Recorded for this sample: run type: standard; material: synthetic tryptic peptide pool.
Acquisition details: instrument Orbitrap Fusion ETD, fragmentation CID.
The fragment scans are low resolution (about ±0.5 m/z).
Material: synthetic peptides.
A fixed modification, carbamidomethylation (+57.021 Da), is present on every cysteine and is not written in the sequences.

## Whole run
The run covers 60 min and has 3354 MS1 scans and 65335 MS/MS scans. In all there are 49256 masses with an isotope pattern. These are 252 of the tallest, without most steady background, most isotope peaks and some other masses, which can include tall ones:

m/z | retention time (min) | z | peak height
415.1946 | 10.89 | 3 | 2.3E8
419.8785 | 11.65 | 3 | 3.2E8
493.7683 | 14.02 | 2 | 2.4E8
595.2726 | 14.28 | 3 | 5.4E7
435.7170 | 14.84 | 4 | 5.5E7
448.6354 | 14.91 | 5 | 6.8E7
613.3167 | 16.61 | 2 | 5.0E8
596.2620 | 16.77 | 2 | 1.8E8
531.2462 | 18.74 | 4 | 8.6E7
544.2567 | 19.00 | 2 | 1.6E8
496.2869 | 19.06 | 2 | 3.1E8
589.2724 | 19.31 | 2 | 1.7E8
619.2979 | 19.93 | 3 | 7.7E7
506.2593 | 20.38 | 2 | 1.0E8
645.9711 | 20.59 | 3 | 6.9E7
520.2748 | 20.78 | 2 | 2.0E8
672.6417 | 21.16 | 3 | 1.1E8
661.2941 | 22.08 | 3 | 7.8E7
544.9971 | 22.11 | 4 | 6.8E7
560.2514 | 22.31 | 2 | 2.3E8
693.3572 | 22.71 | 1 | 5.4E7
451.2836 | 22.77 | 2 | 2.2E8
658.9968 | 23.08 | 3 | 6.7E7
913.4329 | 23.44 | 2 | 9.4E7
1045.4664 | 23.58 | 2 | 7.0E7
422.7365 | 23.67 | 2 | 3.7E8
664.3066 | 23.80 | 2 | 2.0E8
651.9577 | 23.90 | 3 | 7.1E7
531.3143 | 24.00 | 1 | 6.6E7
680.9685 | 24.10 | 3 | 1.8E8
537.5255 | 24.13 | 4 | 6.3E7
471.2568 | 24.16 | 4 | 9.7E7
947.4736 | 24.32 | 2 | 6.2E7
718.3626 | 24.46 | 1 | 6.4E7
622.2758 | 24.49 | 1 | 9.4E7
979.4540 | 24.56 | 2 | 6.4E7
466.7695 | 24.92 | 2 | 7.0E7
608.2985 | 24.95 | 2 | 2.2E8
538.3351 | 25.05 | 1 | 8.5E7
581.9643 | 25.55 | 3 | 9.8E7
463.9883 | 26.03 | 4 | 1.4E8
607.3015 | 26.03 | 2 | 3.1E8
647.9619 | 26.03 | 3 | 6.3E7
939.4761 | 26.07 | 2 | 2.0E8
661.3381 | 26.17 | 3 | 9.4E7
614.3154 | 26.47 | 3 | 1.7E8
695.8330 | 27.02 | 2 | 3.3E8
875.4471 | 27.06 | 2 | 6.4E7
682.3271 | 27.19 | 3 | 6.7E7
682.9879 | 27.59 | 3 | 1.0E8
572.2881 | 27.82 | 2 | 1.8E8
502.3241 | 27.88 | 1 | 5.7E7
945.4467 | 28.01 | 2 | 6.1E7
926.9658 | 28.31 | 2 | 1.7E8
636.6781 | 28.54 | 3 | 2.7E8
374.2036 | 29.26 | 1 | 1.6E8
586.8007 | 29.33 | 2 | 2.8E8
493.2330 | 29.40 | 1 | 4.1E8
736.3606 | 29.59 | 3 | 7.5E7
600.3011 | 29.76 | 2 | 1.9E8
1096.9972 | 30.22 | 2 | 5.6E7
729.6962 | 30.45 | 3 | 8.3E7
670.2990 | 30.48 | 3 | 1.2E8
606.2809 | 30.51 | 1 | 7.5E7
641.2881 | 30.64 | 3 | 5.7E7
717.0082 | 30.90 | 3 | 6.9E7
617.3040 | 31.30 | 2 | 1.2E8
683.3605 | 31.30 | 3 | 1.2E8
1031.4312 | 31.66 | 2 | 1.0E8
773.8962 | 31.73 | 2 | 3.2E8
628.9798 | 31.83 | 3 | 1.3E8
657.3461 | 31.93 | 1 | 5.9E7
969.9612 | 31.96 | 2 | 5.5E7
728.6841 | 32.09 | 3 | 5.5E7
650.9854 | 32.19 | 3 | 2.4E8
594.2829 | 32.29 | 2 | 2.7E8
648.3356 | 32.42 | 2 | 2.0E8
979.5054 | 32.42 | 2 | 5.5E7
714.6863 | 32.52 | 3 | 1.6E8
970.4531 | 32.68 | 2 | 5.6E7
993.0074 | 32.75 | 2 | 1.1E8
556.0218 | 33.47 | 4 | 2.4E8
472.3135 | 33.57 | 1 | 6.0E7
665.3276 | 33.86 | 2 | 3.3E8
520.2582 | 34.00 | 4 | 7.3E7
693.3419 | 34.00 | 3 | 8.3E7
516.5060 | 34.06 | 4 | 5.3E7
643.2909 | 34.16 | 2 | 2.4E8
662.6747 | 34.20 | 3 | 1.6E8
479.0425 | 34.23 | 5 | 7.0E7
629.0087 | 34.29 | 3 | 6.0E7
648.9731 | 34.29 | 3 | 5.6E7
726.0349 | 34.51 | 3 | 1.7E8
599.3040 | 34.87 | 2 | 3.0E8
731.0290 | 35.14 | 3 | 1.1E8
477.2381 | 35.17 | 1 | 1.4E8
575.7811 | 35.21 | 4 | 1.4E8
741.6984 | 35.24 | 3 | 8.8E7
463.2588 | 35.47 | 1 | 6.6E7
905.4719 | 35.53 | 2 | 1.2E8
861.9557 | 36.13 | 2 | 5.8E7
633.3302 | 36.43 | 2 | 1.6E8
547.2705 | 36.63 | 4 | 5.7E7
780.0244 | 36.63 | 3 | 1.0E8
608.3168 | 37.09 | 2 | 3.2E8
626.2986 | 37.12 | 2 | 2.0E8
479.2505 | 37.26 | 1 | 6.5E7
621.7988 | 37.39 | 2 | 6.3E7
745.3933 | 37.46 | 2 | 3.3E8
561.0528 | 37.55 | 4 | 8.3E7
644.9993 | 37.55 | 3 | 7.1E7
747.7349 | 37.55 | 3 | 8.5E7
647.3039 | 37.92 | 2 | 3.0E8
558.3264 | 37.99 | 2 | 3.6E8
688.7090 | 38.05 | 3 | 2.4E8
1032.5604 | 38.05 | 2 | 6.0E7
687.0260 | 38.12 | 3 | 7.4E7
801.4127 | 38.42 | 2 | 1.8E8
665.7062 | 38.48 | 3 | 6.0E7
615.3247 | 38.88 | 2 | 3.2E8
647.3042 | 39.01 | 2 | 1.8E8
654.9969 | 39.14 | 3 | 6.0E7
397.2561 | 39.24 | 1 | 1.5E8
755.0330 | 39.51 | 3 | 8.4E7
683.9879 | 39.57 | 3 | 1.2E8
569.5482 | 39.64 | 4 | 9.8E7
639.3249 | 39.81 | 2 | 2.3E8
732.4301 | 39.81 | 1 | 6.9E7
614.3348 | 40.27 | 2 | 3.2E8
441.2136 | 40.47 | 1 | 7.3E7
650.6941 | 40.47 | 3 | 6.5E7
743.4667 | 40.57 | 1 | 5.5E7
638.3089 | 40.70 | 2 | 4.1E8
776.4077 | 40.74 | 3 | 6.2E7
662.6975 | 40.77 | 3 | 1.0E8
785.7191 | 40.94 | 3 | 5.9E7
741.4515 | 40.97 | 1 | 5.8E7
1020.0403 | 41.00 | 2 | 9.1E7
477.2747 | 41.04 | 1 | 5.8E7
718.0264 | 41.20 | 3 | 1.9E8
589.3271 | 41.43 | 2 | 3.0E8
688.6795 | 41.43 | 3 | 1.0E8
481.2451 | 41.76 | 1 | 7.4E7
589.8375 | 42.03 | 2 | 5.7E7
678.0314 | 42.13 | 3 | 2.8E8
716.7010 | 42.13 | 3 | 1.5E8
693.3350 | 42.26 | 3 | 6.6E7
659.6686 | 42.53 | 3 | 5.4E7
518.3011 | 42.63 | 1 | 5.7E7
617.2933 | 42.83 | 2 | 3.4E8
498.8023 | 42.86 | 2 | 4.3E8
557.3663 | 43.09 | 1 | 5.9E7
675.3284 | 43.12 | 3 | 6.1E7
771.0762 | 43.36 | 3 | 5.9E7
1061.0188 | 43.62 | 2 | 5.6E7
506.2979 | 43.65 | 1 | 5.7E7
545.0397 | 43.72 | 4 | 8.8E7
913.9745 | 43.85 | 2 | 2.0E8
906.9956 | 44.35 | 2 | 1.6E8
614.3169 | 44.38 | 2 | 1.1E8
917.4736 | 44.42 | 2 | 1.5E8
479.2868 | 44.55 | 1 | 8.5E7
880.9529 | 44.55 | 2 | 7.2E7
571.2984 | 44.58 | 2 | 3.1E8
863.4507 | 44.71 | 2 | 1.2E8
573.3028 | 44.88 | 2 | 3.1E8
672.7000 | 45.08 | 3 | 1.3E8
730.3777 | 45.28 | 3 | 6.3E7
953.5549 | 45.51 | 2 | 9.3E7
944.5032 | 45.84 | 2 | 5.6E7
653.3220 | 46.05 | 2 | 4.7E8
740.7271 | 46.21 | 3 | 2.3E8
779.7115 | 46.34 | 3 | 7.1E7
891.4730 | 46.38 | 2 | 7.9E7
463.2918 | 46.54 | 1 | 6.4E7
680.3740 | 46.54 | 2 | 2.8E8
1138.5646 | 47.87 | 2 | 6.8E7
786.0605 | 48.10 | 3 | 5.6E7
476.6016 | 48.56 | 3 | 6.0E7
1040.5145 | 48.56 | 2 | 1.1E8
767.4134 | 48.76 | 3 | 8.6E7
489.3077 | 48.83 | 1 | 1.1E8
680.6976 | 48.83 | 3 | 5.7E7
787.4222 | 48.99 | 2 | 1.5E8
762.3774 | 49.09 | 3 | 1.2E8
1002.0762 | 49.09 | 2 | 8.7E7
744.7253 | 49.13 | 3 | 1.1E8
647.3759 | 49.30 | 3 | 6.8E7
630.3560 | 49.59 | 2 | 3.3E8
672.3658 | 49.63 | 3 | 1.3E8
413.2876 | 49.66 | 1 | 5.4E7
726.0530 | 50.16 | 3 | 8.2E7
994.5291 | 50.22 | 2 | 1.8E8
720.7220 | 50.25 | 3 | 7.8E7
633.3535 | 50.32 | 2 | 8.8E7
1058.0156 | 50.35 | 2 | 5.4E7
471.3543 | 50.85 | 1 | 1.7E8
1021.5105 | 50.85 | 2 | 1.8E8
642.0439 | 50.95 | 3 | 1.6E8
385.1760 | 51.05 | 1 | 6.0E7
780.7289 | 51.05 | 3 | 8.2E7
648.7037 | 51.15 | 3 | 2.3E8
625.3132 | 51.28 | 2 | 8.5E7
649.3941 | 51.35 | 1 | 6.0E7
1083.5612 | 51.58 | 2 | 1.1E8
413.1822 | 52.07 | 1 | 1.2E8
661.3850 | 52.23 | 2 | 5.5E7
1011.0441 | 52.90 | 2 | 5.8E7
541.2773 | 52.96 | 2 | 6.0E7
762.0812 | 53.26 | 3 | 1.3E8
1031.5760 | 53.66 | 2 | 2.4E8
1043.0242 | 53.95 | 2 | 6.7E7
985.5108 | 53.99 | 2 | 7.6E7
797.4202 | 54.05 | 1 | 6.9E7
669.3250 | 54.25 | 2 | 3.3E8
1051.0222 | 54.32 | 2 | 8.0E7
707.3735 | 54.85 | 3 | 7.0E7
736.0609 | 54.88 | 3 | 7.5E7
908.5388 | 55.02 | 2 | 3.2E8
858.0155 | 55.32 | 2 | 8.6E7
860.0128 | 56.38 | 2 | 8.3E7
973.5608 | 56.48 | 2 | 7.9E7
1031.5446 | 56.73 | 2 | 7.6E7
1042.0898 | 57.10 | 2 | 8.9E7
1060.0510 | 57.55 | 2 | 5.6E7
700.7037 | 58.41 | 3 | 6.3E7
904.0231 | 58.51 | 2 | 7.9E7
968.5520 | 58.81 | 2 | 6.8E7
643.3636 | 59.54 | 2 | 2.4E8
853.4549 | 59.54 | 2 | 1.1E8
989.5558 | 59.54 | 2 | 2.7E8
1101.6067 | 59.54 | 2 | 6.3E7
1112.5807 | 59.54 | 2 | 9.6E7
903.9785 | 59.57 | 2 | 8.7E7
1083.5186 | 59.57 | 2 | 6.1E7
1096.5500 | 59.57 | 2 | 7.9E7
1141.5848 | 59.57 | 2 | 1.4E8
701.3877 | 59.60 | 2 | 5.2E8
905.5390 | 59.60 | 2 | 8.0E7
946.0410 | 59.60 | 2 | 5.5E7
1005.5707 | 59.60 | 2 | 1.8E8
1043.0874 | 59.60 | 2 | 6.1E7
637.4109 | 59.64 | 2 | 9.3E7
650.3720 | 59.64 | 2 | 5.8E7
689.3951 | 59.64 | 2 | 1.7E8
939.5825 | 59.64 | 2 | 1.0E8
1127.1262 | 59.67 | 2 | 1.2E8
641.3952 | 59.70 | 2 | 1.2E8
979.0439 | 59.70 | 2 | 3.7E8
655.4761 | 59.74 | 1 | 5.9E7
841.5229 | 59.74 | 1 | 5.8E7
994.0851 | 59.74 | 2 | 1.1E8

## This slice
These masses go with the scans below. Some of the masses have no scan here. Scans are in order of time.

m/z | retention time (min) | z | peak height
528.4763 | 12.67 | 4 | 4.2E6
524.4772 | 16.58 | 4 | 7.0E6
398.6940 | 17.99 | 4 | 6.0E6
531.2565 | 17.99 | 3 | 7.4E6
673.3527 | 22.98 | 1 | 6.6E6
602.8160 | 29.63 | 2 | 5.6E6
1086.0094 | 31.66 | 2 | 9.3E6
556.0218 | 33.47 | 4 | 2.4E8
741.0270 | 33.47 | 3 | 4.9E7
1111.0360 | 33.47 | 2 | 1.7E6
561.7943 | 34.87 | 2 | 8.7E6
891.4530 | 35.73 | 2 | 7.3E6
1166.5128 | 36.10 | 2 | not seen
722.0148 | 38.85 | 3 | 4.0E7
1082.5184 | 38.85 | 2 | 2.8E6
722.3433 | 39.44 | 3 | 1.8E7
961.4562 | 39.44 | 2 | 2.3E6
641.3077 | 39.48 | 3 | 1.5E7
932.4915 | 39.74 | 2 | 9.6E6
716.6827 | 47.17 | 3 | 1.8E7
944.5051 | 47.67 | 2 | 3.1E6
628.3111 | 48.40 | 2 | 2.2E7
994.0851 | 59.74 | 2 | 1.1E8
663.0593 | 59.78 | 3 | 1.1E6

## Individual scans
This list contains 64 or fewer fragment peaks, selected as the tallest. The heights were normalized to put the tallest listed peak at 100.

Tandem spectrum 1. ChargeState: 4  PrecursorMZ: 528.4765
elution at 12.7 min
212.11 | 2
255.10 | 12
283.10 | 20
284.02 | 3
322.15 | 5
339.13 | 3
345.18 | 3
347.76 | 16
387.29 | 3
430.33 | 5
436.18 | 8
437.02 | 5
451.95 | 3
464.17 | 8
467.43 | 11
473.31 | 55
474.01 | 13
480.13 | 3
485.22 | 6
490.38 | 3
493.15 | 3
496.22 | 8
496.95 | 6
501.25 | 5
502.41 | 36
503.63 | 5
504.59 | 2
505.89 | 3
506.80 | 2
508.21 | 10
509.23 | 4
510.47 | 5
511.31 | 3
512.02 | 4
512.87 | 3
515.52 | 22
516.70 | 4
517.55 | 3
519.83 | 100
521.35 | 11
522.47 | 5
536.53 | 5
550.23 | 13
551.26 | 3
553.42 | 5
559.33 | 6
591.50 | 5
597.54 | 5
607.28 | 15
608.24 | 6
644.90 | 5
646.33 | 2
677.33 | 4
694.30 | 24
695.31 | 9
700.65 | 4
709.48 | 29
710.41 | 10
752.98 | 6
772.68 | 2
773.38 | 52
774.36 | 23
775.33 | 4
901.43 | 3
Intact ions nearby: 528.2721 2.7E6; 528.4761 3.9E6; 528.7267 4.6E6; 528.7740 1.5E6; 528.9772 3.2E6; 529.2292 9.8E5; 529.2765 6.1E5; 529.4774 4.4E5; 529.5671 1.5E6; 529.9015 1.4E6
Call: HGVSM[+15.9949]KHYDCGESGNNFR
Confidence: fairly confident
Ion assignments: y2 (322.15), y6 2+ (347.76), y3 (436.18), b12 3+ (473.31), b13 3+ (502.41), y4 (550.23), y4 isotope (551.26), y5 (607.28), y5 isotope (608.24), b11 2+ (644.90), y6 (694.30), y6 isotope (695.31), b12 2+ (709.48)

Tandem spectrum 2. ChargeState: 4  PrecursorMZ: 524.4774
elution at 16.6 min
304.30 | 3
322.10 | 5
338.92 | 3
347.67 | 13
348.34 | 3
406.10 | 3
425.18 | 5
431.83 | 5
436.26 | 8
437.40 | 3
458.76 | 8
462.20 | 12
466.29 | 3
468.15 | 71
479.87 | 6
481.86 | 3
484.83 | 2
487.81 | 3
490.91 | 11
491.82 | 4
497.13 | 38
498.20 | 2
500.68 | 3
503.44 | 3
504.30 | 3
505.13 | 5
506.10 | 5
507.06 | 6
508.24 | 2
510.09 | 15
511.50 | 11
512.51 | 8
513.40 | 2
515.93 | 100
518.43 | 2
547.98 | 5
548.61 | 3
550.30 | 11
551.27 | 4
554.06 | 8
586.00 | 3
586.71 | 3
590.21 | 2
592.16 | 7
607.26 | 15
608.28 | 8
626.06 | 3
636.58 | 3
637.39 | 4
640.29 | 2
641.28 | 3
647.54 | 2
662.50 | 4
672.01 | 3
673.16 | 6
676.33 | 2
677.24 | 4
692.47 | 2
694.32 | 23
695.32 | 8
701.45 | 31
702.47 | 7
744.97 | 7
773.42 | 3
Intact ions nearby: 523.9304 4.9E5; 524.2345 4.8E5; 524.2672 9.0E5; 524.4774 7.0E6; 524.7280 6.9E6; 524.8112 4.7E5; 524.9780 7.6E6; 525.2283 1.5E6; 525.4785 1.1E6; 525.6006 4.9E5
Compared with scan 1, the neutral mass is about 16.00 Da lighter. The peaks in common include scan 1's y3, y4, y5, y6 and y6 2+. Shifted by that mass, divided by the ion's charge: that scan's b12 2+ to 701.45, b12 3+ to 468.15, b13 3+ to 497.13.
Call: HGVSMKHYDCGESGNNFR
Confidence: confident
Ion assignments: y6 2+ (347.67), y3 (436.26), y3 isotope (437.40), b12 3+ (468.15), b13 3+ (497.13), b14 3+ (515.93), y4 (550.30), y4 isotope (551.27), b15 3+ (554.06), y5 (607.26), b6 (640.29), y6-H2O (676.33), y6 (694.32), y6 isotope (695.32), b12 2+ (701.45)

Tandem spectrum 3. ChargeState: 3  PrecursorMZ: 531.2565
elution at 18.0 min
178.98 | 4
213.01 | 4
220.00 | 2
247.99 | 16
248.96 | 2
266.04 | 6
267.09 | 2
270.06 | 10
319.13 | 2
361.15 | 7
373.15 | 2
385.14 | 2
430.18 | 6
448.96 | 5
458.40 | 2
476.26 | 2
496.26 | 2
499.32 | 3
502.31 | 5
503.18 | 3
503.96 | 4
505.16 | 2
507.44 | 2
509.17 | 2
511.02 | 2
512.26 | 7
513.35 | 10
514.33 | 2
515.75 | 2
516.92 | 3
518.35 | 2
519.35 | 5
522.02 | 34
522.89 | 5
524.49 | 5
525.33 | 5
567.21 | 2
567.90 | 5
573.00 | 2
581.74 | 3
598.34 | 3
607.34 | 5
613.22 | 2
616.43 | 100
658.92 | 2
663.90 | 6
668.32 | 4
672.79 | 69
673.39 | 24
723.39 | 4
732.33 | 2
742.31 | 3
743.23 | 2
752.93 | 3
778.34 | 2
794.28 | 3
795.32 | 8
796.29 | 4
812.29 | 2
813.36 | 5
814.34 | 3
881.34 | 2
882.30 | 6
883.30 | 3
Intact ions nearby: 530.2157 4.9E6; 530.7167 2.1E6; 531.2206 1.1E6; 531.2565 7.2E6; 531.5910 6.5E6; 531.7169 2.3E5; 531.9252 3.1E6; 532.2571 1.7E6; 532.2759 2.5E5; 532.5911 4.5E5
Call: SCLPSHELTHPGEK
Confidence: confident
Ion assignments: b2 (247.99), b3 (361.15), b9 2+ (513.35), y10 2+ (567.90), b10 2+ (581.74), y11 2+ (616.43), y6 (668.32), y12 2+ (672.79), b13 2+ (723.39), y13 2+ (752.93)

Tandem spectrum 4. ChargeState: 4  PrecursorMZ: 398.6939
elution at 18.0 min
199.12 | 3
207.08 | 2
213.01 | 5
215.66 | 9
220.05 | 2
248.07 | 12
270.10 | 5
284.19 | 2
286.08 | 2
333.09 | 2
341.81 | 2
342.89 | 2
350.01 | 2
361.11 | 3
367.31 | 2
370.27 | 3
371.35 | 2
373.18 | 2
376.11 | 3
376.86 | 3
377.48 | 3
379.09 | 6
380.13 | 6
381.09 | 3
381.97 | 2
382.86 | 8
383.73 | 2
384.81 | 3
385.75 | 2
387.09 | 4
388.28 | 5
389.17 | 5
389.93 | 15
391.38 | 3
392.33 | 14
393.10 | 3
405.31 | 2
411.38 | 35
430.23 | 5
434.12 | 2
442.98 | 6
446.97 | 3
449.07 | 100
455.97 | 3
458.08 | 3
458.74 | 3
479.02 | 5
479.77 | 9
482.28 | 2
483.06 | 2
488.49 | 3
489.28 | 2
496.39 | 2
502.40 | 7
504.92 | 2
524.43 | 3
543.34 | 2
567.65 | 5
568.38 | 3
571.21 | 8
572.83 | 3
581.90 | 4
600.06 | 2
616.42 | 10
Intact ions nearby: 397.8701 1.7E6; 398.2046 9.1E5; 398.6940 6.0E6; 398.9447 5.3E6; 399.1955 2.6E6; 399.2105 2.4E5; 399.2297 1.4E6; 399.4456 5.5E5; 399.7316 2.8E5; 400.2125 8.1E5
Same neutral mass as scan 3, at another charge and at about the same time. Recurring here: scan 3's b2, b3 and y11 2+.
Call: SCLPSHELTHPGEK
Confidence: confident
Ion assignments: y4 2+ (215.66), b2 (248.07), b3 (361.11), y11 3+ (411.38), y12 3+ (449.07), y11 2+ (616.42)

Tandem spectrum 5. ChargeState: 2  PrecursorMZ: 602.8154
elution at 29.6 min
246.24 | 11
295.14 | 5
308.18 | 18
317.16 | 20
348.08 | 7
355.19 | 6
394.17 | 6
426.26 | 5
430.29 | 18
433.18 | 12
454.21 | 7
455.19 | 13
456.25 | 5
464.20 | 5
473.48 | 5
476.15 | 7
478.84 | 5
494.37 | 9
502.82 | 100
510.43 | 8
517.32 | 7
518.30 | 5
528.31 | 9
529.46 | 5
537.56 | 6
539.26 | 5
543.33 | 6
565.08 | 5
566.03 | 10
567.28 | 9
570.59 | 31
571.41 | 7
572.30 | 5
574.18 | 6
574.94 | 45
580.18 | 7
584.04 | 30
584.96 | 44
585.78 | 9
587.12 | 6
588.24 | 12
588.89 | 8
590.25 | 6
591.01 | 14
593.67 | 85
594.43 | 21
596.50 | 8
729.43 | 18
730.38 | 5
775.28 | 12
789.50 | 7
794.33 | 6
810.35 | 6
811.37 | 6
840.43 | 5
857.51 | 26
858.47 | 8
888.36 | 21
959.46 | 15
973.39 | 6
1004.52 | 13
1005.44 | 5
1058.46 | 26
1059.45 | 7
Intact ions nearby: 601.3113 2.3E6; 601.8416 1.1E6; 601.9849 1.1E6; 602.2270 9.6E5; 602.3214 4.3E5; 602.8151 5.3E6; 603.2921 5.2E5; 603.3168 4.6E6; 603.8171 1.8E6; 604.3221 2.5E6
Call: AEM[+15.9949]QEGLLAVK
Confidence: confident
Ion assignments: y2 (246.24), y3 (317.16), b3 (348.08), y4 (430.29), b4 (476.15), y9 2+ (502.82), y5 (543.33), b5-H2O (587.12), b5-NH3 (588.24), parent-H2O 2+ (593.67), y7 (729.43), y7 isotope (730.38), b7 (775.28), y8-NH3 (840.43), y8 (857.51), y8 isotope (858.47), b8 (888.36), b9 (959.46), y9 (1004.52), y9 isotope (1005.44), b10 (1058.46), b10 isotope (1059.45)

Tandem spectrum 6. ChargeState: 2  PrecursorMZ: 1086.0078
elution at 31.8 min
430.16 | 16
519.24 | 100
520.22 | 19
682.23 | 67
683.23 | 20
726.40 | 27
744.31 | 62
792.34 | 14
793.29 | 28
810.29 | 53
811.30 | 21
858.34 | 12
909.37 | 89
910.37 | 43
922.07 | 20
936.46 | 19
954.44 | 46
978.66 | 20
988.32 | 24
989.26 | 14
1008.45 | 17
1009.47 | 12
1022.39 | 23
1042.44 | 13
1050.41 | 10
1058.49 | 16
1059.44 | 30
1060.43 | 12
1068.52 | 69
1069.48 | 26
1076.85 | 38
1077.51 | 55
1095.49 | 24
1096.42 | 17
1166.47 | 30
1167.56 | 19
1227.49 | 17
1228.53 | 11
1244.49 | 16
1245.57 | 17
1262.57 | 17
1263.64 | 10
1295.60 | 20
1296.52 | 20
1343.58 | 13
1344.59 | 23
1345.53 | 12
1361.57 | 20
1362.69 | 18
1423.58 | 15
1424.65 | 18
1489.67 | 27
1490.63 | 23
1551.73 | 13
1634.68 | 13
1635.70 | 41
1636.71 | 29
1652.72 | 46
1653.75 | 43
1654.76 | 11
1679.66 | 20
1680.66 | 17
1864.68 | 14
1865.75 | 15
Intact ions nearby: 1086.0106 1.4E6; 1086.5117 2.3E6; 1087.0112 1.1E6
Call: QSLYGAQQEASVVQYPDCK
Confidence: confident
Ion assignments: y4 (519.24), y4 isotope (520.22), y5 (682.23), y5 isotope (683.23), y6-H2O (792.34), y6-NH3 (793.29), y6 (810.29), y6 isotope (811.30), b8-H2O (858.34), y7 (909.37), y7 isotope (910.37), y16 2+ (922.07), y17 2+ (978.66), b9-NH3 (988.32), b9-NH3 isotope (989.26), y8 (1008.45), y8 isotope (1009.47), y18 2+ (1022.39), b10-H2O (1058.49), b10-NH3 (1059.44), b10-NH3 isotope (1060.43), parent-H2O 2+ (1076.85), y9 (1095.49), y9 isotope (1096.42), y10 (1166.47), y10 isotope (1167.56), b12-H2O (1244.49), b12-NH3 (1245.57), b12 (1262.57), b12 isotope (1263.64), y11 (1295.60), y11 isotope (1296.52), b13-H2O (1343.58), b13-NH3 (1344.59), b13-NH3 isotope (1345.53), b13 (1361.57), b13 isotope (1362.69), y12 (1423.58), b14 (1489.67), b14 isotope (1490.63), y13 (1551.73), b15-H2O (1634.68), b15-NH3 (1635.70), b15-NH3 isotope (1636.71), b15 (1652.72), b15 isotope (1653.75), y15 (1679.66), y15 isotope (1680.66), b17 (1864.68), b17 isotope (1865.75)

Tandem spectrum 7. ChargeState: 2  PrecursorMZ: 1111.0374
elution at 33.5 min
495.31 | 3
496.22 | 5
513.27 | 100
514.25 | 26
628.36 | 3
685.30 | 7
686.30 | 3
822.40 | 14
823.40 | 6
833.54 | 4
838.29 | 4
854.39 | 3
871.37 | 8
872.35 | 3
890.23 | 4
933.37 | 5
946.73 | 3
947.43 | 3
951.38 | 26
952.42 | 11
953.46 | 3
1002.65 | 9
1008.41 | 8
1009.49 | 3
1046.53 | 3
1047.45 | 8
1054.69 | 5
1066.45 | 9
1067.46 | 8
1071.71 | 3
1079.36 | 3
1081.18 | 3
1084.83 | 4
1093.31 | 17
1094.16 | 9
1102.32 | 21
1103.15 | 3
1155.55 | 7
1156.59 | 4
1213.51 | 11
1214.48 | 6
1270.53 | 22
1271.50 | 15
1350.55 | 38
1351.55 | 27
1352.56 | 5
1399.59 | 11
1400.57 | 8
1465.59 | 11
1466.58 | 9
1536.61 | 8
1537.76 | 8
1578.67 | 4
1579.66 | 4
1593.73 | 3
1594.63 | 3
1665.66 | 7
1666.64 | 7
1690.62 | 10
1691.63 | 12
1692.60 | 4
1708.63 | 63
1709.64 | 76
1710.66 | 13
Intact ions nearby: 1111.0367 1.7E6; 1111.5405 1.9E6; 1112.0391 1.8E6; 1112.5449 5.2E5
Call: LSQNLSLDHFDEHGDPLQR
Confidence: confident
Ion assignments: y4-H2O (495.31), y4-NH3 (496.22), y4 (513.27), y4 isotope (514.25), y5 (628.36), y6 (685.30), y6 isotope (686.30), y7 (822.40), y7 isotope (823.40), y14 2+ (833.54), b8-NH3 (854.39), b8 (871.37), b8 isotope (872.35), y8-H2O (933.37), y8 (951.38), y8 isotope (952.42), b9 (1008.41), b9 isotope (1009.49), y9 (1066.45), parent-H2O 2+ (1102.32), b10 (1155.55), b10 isotope (1156.59), y10 (1213.51), y10 isotope (1214.48), b11 (1270.53), b11 isotope (1271.50), y11 (1350.55), y11 isotope (1351.55), b12 (1399.59), b12 isotope (1400.57), y12 (1465.59), y12 isotope (1466.58), b13 (1536.61), b13 isotope (1537.76), y13 (1578.67), y13 isotope (1579.66), b14 (1593.73), b14 isotope (1594.63), y14 (1665.66), y14 isotope (1666.64), b15-H2O (1690.62), b15-NH3 (1691.63), b15-NH3 isotope (1692.60), b15 (1708.63), b15 isotope (1709.64)

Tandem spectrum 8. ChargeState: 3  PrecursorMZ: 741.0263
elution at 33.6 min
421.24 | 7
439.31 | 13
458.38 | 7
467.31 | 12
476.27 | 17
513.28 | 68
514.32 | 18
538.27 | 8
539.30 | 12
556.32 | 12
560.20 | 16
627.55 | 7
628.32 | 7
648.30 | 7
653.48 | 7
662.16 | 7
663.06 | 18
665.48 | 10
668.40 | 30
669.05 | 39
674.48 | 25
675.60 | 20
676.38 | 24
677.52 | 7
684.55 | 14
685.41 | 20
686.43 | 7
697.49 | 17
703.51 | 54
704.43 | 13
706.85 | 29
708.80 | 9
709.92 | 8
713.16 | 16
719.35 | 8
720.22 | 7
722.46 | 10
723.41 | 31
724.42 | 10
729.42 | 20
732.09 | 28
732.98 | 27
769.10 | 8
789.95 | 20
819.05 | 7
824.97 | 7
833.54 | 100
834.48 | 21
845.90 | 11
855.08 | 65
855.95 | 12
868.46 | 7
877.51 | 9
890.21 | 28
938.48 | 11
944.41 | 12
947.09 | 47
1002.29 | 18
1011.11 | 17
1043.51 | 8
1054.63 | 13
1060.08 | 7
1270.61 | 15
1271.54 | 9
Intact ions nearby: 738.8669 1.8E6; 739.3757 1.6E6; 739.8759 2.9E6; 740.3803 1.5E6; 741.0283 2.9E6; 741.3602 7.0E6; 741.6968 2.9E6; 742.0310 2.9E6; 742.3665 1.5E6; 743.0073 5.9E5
The same neutral mass as scan 7, in a different charge state and at about the same time. The peaks in common include that scan's b11, y4, y6 and y14 2+.
Call: LSQNLSLDHFDEHGDPLQR
Confidence: confident
Ion assignments: y8 2+ (476.27), y4 (513.28), y4 isotope (514.32), b5-H2O (538.27), b5-NH3 (539.30), b5 (556.32), y6-NH3 or y17-H2O 3+ (668.40), y17 3+ (674.48), y6 (685.41), y6 isotope (686.43), y18 3+ (703.51), b13 2+ (769.10), y13 2+ (789.95), y14 2+ (833.54), b15-H2O 2+ (845.90), b15 2+ (855.08), y15 2+ (890.21), y16 2+ (947.09), y17 2+ (1011.11), y18 2+ (1054.63), b11 (1270.61), b11 isotope (1271.54)

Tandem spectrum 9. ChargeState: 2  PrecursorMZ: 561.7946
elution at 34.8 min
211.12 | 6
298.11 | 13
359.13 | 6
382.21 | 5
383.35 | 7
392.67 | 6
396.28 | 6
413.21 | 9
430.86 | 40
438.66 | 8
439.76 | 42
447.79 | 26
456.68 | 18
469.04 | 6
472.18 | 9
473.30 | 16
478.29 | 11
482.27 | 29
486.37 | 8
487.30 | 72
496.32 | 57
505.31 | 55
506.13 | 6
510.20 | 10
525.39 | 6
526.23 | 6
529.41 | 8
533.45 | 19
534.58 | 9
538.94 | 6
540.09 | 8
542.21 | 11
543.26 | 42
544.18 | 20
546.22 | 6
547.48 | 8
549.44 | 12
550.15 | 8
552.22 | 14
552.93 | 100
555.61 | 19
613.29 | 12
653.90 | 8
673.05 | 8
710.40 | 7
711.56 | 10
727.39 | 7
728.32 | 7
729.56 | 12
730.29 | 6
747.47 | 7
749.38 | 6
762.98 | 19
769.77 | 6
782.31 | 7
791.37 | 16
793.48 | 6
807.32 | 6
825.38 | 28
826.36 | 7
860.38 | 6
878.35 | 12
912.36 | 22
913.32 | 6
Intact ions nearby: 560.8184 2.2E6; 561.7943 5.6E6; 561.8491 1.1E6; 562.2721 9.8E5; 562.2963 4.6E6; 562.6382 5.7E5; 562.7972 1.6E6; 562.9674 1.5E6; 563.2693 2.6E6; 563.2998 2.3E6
Call: LPSPDSGHSLL
Confidence: confident
Ion assignments: b2 (211.12), b3 (298.11), y8 2+ (413.21), b9 2+ (439.76), y9-H2O 2+ (447.79), y9 2+ (456.68), a5 (482.27), b10 2+ or y10-H2O 2+ (496.32), y10 2+ (505.31), b5 (510.20), y5 (526.23), parent-H2O 2+ (552.93), y6 (613.29), y7-H2O (710.40), b8 (791.37), y8-H2O (807.32), y8 (825.38), y8 isotope (826.36), b9-H2O (860.38), b9 (878.35), y9 (912.36), y9 isotope (913.32)

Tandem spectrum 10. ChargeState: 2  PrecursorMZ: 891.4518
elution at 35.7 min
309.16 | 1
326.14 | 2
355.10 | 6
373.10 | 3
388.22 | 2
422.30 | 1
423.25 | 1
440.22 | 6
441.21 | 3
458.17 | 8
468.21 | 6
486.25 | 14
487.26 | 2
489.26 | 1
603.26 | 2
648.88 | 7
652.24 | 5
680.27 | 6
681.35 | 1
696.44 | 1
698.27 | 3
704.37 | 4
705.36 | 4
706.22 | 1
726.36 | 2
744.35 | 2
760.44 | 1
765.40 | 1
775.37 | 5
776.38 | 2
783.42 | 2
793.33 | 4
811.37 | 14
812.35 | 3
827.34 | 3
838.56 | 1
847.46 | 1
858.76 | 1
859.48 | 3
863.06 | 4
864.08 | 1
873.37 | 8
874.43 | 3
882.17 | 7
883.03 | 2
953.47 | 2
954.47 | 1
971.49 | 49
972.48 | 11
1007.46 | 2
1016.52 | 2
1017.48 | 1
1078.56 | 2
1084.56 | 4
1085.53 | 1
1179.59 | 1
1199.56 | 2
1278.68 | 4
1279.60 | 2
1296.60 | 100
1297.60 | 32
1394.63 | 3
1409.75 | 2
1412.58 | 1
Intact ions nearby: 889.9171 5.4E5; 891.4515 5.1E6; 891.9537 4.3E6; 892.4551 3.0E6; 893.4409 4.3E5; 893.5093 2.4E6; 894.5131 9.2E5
Call: ADIWPDIPVATNTPSGK
Confidence: leaning
Other candidates: ADIPWDIPVATNTPSGK - doubtful
The peaks leave doubt about the order of one residue pair.
Ion assignments under the best match: y4 (388.22), a4 (458.17), b4-H2O (468.21), b4 (486.25), b4 isotope (487.26), y5 (489.26), y6 (603.26), y13 2+ (648.88), b6-H2O (680.27), b6-H2O isotope (681.35), b6 (698.27), y7 (704.37), y8 (775.37), y8 isotope (776.38), b7-H2O (793.33), b7 (811.37), b7 isotope (812.35), y10 (971.49), y10 isotope (972.48), b9 (1007.46), b10 (1078.56), y11 (1084.56), y11 isotope (1085.53), b11 (1179.59), y13-H2O (1278.68), y13 (1296.60), y13 isotope (1297.60), b13 (1394.63)

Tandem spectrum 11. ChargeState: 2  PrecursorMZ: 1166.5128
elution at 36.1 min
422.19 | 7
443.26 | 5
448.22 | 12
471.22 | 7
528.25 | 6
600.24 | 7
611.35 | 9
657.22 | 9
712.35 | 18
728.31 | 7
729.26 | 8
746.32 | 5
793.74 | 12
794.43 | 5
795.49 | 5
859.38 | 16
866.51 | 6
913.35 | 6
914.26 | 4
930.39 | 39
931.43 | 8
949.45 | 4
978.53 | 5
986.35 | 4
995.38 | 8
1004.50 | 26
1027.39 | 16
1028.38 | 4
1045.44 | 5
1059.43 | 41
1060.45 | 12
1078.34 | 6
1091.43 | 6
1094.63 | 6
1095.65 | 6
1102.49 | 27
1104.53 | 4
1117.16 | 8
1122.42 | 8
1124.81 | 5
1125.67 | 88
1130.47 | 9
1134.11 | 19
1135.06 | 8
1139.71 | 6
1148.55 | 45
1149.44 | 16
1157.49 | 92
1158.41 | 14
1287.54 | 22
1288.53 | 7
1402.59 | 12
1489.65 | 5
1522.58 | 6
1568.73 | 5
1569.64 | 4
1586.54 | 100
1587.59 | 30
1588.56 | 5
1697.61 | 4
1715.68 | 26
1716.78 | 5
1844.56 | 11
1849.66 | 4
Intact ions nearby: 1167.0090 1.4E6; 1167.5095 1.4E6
Call: QPVYEEPSDEVEAM[+15.9949]TYLCR
Confidence: confident
Ion assignments: y3 (448.22), b4-NH3 (471.22), b5-NH3 (600.24), y4 (611.35), y5 (712.35), b6-H2O (728.31), b6-NH3 (729.26), b6 (746.32), y13 2+ (793.74), y6 (859.38), y7 or b8 (930.39), y16-H2O 2+ (995.38), y16 2+ (1004.50), b9-H2O (1027.39), b9 (1045.44), y8 (1059.43), y8 isotope (1060.45), y18 2+ (1102.49), parent-H2O 2+ (1157.49), y10 (1287.54), y10 isotope (1288.53), y11 or b12 (1402.59), y12 (1489.65), y13-H2O (1568.73), y13 (1586.54), y13 isotope (1587.59), y14-H2O (1697.61), y14 (1715.68), y14 isotope (1716.78), y15 (1844.56)

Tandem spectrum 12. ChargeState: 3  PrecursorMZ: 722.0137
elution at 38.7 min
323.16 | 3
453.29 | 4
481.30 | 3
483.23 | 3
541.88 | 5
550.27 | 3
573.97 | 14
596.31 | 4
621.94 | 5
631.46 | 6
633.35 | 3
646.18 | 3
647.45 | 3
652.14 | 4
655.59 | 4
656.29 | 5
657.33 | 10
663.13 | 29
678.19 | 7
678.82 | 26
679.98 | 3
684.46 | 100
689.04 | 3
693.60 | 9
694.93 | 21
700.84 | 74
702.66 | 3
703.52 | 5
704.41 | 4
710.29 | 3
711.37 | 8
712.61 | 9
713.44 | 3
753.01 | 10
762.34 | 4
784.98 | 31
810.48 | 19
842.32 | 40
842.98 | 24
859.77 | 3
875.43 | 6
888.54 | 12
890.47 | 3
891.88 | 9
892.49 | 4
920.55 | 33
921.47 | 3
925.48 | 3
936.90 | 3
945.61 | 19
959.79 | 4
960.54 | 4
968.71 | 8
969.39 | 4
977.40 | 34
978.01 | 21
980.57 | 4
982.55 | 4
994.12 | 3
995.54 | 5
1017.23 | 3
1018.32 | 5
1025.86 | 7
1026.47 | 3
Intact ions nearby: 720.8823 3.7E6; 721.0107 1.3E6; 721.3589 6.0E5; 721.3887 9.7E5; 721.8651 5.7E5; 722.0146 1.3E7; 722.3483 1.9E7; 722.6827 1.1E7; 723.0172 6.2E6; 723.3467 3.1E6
Call: LPNGVDFCDM[+15.9949]VGNVVRAER
Confidence: confident
Ion assignments: b5 (481.30), y10 2+ (573.97), b6 (596.31), y11 2+ (631.46), y18 3+ (684.46), y12 2+ or y6-H2O (711.37), y13 2+ (784.98), y14 2+ (842.32), y15 2+ (891.88), y16 2+ (920.55), y17 2+ (977.40), b18 2+ (995.54), b9 (1018.32)

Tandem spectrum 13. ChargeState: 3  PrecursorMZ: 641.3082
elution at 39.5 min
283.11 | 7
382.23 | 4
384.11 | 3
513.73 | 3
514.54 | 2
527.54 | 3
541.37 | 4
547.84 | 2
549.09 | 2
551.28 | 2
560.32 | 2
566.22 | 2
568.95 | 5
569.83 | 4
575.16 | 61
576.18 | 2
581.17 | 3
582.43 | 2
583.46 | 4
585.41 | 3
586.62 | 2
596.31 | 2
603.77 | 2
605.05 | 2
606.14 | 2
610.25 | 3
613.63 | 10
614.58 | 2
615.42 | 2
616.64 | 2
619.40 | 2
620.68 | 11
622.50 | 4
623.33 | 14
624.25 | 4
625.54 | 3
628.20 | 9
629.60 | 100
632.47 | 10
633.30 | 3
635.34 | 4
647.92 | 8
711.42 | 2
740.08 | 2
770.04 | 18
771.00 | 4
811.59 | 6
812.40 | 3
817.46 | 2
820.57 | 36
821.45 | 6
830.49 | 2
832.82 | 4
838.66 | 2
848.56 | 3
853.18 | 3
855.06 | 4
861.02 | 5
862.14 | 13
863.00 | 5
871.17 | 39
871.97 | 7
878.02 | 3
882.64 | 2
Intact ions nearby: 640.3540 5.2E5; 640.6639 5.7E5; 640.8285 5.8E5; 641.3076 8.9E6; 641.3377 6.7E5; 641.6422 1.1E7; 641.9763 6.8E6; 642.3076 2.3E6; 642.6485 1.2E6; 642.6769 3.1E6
Call: GTSHQAHLYGLEPFTTY
Confidence: confident
Ion assignments: y2 (283.11), y3 (384.11), y5-H2O (610.25), y5 (628.20), b14 2+ (770.04), b15 2+ (820.57), b16-H2O 2+ (862.14), b16 2+ (871.17)

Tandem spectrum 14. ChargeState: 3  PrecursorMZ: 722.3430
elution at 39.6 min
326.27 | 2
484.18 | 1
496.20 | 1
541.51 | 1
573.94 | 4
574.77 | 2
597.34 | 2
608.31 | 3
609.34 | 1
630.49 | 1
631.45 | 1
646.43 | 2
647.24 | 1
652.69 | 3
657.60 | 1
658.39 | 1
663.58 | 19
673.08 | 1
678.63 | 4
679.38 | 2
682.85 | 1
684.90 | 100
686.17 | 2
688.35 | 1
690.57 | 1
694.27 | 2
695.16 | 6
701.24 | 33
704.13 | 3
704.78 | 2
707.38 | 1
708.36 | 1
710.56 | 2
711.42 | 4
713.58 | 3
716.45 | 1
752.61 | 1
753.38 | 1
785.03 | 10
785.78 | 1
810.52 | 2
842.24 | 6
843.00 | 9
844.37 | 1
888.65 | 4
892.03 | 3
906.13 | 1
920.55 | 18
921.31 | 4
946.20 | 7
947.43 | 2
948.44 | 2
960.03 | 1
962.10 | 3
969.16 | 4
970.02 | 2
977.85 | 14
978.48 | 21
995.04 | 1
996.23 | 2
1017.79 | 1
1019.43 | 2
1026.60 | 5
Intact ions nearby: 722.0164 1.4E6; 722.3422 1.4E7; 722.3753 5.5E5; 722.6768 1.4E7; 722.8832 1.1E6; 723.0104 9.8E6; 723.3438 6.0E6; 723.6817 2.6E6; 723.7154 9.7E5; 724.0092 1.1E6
Against scan 12, the neutral mass is about 0.99 Da heavier. Shared peaks include scan 12's y10 2+, y13 2+, y15 2+, y16 2+, y17 2+ and y18 3+.
Call: LPN[+0.9840]GVDFCDM[+15.9949]VGNVVRAER
Confidence: confident
Ion assignments: y10 2+ (573.94), y18 3+ (684.90), y13 2+ (785.03), y15 2+ (892.03), y16 2+ (920.55), y17 2+ (977.85), b9 (1019.43), y18 2+ (1026.60)

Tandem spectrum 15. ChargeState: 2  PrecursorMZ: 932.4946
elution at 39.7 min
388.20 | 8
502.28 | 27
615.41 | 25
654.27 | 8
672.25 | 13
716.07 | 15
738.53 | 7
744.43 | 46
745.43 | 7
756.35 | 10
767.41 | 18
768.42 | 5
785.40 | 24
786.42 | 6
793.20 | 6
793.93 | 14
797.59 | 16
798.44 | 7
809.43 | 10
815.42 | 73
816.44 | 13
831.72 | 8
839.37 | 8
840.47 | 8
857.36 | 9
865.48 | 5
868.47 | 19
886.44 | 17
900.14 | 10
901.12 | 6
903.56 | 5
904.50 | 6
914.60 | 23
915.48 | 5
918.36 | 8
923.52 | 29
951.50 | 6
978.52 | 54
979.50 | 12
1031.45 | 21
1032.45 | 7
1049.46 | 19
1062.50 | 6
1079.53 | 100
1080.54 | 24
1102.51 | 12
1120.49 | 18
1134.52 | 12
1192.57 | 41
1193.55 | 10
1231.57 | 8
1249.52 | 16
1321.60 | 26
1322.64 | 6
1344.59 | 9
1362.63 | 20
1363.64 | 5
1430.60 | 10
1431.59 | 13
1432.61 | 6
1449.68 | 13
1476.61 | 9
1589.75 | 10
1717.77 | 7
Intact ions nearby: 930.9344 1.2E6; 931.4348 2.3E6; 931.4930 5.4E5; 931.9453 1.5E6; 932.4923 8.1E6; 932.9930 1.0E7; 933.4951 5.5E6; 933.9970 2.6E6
Call: LATEQEITYAELNLQK
Confidence: fairly confident
Ion assignments: y3 (388.20), y4 (502.28), y5 (615.41), b6-H2O (654.27), b6 (672.25), y6 (744.43), y6 isotope (745.43), b7-H2O (767.41), b7 (785.40), b7 isotope (786.42), y7 (815.42), y7 isotope (816.44), b8-H2O (868.47), b8 (886.44), parent-H2O 2+ (923.52), y8 (978.52), y8 isotope (979.50), b9-H2O (1031.45), b9 (1049.46), y9-NH3 (1062.50), y9 (1079.53), y9 isotope (1080.54), b10-H2O (1102.51), b10 (1120.49), y10 (1192.57), y10 isotope (1193.55), b11-H2O (1231.57), b11 (1249.52), y11 (1321.60), y11 isotope (1322.64), b12-H2O (1344.59), b12 (1362.63), b12 isotope (1363.64), y12 (1449.68), b13 (1476.61), b14 (1589.75), b15 (1717.77)

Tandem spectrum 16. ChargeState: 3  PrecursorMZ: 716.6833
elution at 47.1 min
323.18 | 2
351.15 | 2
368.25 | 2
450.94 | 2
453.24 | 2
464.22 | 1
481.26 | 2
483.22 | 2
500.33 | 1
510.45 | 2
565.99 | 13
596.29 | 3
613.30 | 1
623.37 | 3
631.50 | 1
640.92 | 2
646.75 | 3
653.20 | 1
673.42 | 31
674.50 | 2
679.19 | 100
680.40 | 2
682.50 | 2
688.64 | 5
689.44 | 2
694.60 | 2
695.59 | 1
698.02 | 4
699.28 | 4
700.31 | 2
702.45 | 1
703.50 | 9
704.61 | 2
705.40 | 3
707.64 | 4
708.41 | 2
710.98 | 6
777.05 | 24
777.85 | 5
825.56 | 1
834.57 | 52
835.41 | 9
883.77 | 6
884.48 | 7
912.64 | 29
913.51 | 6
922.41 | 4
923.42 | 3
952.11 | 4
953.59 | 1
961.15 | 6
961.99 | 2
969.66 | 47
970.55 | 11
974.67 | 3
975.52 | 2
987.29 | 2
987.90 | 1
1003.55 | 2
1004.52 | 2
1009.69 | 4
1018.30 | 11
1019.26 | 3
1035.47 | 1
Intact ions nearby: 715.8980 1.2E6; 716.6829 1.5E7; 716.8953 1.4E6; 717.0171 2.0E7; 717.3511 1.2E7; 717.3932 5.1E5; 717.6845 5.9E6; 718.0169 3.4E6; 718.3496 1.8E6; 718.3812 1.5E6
Against scan 12, the neutral mass is about 15.99 Da lighter. Shared peaks include scan 12's b6. Moved by the same mass, divided by the ion's charge: that scan's y10 2+ to 565.99, y11 2+ to 623.37, y13 2+ to 777.05, y14 2+ to 834.57, y16 2+ to 912.64.
Call: LPNGVDFCDMVGNVVRAER
Confidence: confident
Ion assignments: y8 2+ (450.94), y10 2+ (565.99), b6 (596.29), y11 2+ (623.37), y18 3+ (679.19), y12 2+ (703.50), y13 2+ (777.05), y14 2+ (834.57), y16 2+ (912.64), y17 2+ (969.66), b9 or y18 2+ (1018.30)

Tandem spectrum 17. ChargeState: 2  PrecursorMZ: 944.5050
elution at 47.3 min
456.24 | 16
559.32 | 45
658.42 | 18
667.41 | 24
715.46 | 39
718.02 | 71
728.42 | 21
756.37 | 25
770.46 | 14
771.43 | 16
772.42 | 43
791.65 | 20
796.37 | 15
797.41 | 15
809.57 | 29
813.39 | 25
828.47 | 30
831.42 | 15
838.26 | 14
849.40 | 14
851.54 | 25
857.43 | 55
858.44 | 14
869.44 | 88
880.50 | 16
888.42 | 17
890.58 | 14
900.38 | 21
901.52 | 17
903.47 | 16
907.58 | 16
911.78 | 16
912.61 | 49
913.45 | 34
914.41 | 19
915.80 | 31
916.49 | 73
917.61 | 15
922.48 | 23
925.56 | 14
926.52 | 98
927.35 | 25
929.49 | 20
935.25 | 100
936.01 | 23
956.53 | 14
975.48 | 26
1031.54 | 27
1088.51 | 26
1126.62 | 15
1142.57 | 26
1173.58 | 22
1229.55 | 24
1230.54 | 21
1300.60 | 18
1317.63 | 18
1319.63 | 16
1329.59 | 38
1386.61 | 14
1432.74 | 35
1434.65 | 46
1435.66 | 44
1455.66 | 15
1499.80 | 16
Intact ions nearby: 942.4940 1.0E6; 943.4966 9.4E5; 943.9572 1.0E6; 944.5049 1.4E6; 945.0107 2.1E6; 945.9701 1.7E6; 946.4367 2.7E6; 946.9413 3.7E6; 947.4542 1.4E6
Call: AAELADTQLM[+15.9949]LGVGLIEK
Confidence: confident
Ion assignments: b5 (456.24), y5 (559.32), y6 (658.42), y7 (715.46), y8 (828.47), parent-H2O 2+ (935.25), y9 (975.48), y10 (1088.51), b11 (1173.58), y12 (1317.63), b13 (1329.59), b14 (1386.61), y13 (1432.74), b15 (1499.80)

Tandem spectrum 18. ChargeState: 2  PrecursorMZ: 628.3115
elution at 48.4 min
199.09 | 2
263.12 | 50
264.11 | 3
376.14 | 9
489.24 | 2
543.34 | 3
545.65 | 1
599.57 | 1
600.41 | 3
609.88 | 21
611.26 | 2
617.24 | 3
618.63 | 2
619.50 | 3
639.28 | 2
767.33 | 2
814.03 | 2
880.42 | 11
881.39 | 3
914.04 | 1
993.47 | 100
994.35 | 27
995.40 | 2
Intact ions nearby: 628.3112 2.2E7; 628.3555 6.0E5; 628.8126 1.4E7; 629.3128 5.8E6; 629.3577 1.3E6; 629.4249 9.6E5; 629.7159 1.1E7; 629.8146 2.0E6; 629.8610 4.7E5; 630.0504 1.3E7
Call: DSHLWQLLPM[+15.9949]
Confidence: confident
Ion assignments: y2 (263.12), y3 (376.14), y4 (489.24), y5-NH3 (600.41), a5 (611.26), y5 (617.24), parent-H2O 2+ (619.50), b5 (639.28), b6 (767.33), b7 (880.42), b7 isotope (881.39), b8 (993.47), b8 isotope (994.35)

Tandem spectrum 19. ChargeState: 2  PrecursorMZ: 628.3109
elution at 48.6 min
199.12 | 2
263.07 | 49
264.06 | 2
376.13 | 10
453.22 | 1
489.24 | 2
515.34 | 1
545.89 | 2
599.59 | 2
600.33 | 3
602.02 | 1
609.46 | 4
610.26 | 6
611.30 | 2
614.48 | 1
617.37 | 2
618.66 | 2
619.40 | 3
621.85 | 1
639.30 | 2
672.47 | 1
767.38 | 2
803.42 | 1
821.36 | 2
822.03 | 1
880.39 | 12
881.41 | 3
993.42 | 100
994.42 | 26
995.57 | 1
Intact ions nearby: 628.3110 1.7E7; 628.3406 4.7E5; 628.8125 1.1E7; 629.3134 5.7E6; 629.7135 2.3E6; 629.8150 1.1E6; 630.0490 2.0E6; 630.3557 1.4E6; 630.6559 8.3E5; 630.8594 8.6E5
Same precursor as scan 18 and at about the same time. Recurring here: that scan's b5, b6, b7, b8, y2, y3, y4 and y5.
Call: DSHLWQLLPM[+15.9949]
Confidence: confident
Ion assignments: y2 (263.07), y3 (376.13), b4 (453.22), y4 (489.24), b9 2+ (545.89), y5-NH3 (600.33), y5 (617.37), parent-H2O 2+ (619.40), b5 (639.30), b6 (767.38), b7 (880.39), b7 isotope (881.41), b8 (993.42), b8 isotope (994.42)

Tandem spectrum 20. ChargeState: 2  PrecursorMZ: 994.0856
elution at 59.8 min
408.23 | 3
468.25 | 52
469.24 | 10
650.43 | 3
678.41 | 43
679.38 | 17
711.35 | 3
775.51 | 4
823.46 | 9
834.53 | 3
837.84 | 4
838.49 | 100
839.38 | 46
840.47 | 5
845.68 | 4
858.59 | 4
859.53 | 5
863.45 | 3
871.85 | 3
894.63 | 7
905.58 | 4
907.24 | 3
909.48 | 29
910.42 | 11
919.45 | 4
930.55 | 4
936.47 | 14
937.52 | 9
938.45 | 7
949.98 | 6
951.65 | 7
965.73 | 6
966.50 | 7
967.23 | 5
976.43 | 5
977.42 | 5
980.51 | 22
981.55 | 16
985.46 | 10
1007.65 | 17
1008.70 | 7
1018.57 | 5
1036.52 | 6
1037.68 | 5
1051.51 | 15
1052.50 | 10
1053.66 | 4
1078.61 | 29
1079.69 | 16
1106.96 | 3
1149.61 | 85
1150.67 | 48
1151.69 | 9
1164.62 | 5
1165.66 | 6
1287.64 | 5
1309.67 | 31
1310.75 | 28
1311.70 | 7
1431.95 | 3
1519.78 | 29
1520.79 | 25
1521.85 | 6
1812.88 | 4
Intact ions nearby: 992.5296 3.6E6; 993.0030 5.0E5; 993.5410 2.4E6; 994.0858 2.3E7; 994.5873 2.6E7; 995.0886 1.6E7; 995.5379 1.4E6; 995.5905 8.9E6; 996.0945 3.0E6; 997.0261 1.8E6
Call: MLPLLAALLAAACPLPPVR
Confidence: confident
Ion assignments: y4 (468.25), y4 isotope (469.24), y6 (678.41), y6 isotope (679.38), b8 (823.46), y7 (838.49), y7 isotope (839.38), y8 (909.48), y8 isotope (910.42), b9 (936.47), b9 isotope (937.52), y9 (980.51), y9 isotope (981.55), b10 (1007.65), b10 isotope (1008.70), y10 (1051.51), y10 isotope (1052.50), b11 (1078.61), b11 isotope (1079.69), b12 (1149.61), b12 isotope (1150.67), y11 (1164.62), b13 (1309.67), b13 isotope (1310.75), b15 (1519.78), b15 isotope (1520.79), b18 (1812.88)

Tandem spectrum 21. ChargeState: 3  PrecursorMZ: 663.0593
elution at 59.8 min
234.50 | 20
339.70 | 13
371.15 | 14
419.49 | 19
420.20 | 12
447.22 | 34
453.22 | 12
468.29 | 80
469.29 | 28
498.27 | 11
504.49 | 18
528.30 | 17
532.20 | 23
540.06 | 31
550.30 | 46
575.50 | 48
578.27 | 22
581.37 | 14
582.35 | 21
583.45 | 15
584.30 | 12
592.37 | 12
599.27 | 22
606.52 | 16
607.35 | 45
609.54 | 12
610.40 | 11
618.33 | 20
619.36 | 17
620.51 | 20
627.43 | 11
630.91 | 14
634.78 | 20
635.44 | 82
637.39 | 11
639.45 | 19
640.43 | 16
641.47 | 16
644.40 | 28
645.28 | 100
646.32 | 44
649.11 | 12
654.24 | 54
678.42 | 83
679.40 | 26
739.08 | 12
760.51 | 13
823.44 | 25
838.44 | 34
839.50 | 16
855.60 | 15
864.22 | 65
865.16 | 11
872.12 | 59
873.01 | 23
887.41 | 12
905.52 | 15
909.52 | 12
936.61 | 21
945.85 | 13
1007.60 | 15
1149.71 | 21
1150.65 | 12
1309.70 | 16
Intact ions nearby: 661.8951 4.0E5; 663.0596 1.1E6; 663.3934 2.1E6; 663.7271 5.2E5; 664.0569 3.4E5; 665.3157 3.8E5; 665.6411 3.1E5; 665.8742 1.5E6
Same neutral mass as scan 20, at another charge and at about the same time. Recurring here: that scan's b9, b10, b12, b13, y4, y6, y7 and y8.
Call: MLPLLAALLAAACPLPPVR
Confidence: confident
Ion assignments: y6 2+ (339.70), y3 (371.15), y4 (468.29), y4 isotope (469.29), b10 2+ (504.49), b11 2+ (540.06), b5-H2O (550.30), b12 2+ (575.50), y5 (581.37), b6 or y12 2+ (639.45), y6 (678.42), y6 isotope (679.40), b15 2+ (760.51), b8 or y16 2+ (823.44), y7 (838.44), y7 isotope (839.50), y17 2+ (872.12), y8 (909.52), b9 (936.61), b10 (1007.60), b12 (1149.71), b12 isotope (1150.65), b13 (1309.70)

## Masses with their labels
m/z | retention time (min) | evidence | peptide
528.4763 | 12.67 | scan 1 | HGVSM[+15.9949]KHYDCGESGNNFR
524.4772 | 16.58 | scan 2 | HGVSMKHYDCGESGNNFR
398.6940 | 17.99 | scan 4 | SCLPSHELTHPGEK
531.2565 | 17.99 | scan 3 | SCLPSHELTHPGEK
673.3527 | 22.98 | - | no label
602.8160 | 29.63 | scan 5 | AEM[+15.9949]QEGLLAVK
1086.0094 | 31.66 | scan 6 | QSLYGAQQEASVVQYPDCK
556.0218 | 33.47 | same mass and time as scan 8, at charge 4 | LSQNLSLDHFDEHGDPLQR
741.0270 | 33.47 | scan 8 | LSQNLSLDHFDEHGDPLQR
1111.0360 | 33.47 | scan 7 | LSQNLSLDHFDEHGDPLQR
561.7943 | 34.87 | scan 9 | LPSPDSGHSLL
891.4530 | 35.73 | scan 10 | ADIWPDIPVATNTPSGK (uncertain)
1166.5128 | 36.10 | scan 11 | QPVYEEPSDEVEAM[+15.9949]TYLCR
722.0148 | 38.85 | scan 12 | LPNGVDFCDM[+15.9949]VGNVVRAER
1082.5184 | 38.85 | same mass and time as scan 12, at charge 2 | LPNGVDFCDM[+15.9949]VGNVVRAER
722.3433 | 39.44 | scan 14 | LPN[+0.9840]GVDFCDM[+15.9949]VGNVVRAER
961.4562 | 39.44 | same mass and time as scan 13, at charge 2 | GTSHQAHLYGLEPFTTY
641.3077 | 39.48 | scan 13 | GTSHQAHLYGLEPFTTY
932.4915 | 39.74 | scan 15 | LATEQEITYAELNLQK
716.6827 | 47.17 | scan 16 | LPNGVDFCDMVGNVVRAER
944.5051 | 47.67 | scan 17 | AAELADTQLM[+15.9949]LGVGLIEK
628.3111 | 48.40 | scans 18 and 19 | DSHLWQLLPM[+15.9949]
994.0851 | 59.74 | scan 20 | MLPLLAALLAAACPLPPVR
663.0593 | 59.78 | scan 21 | MLPLLAALLAAACPLPPVR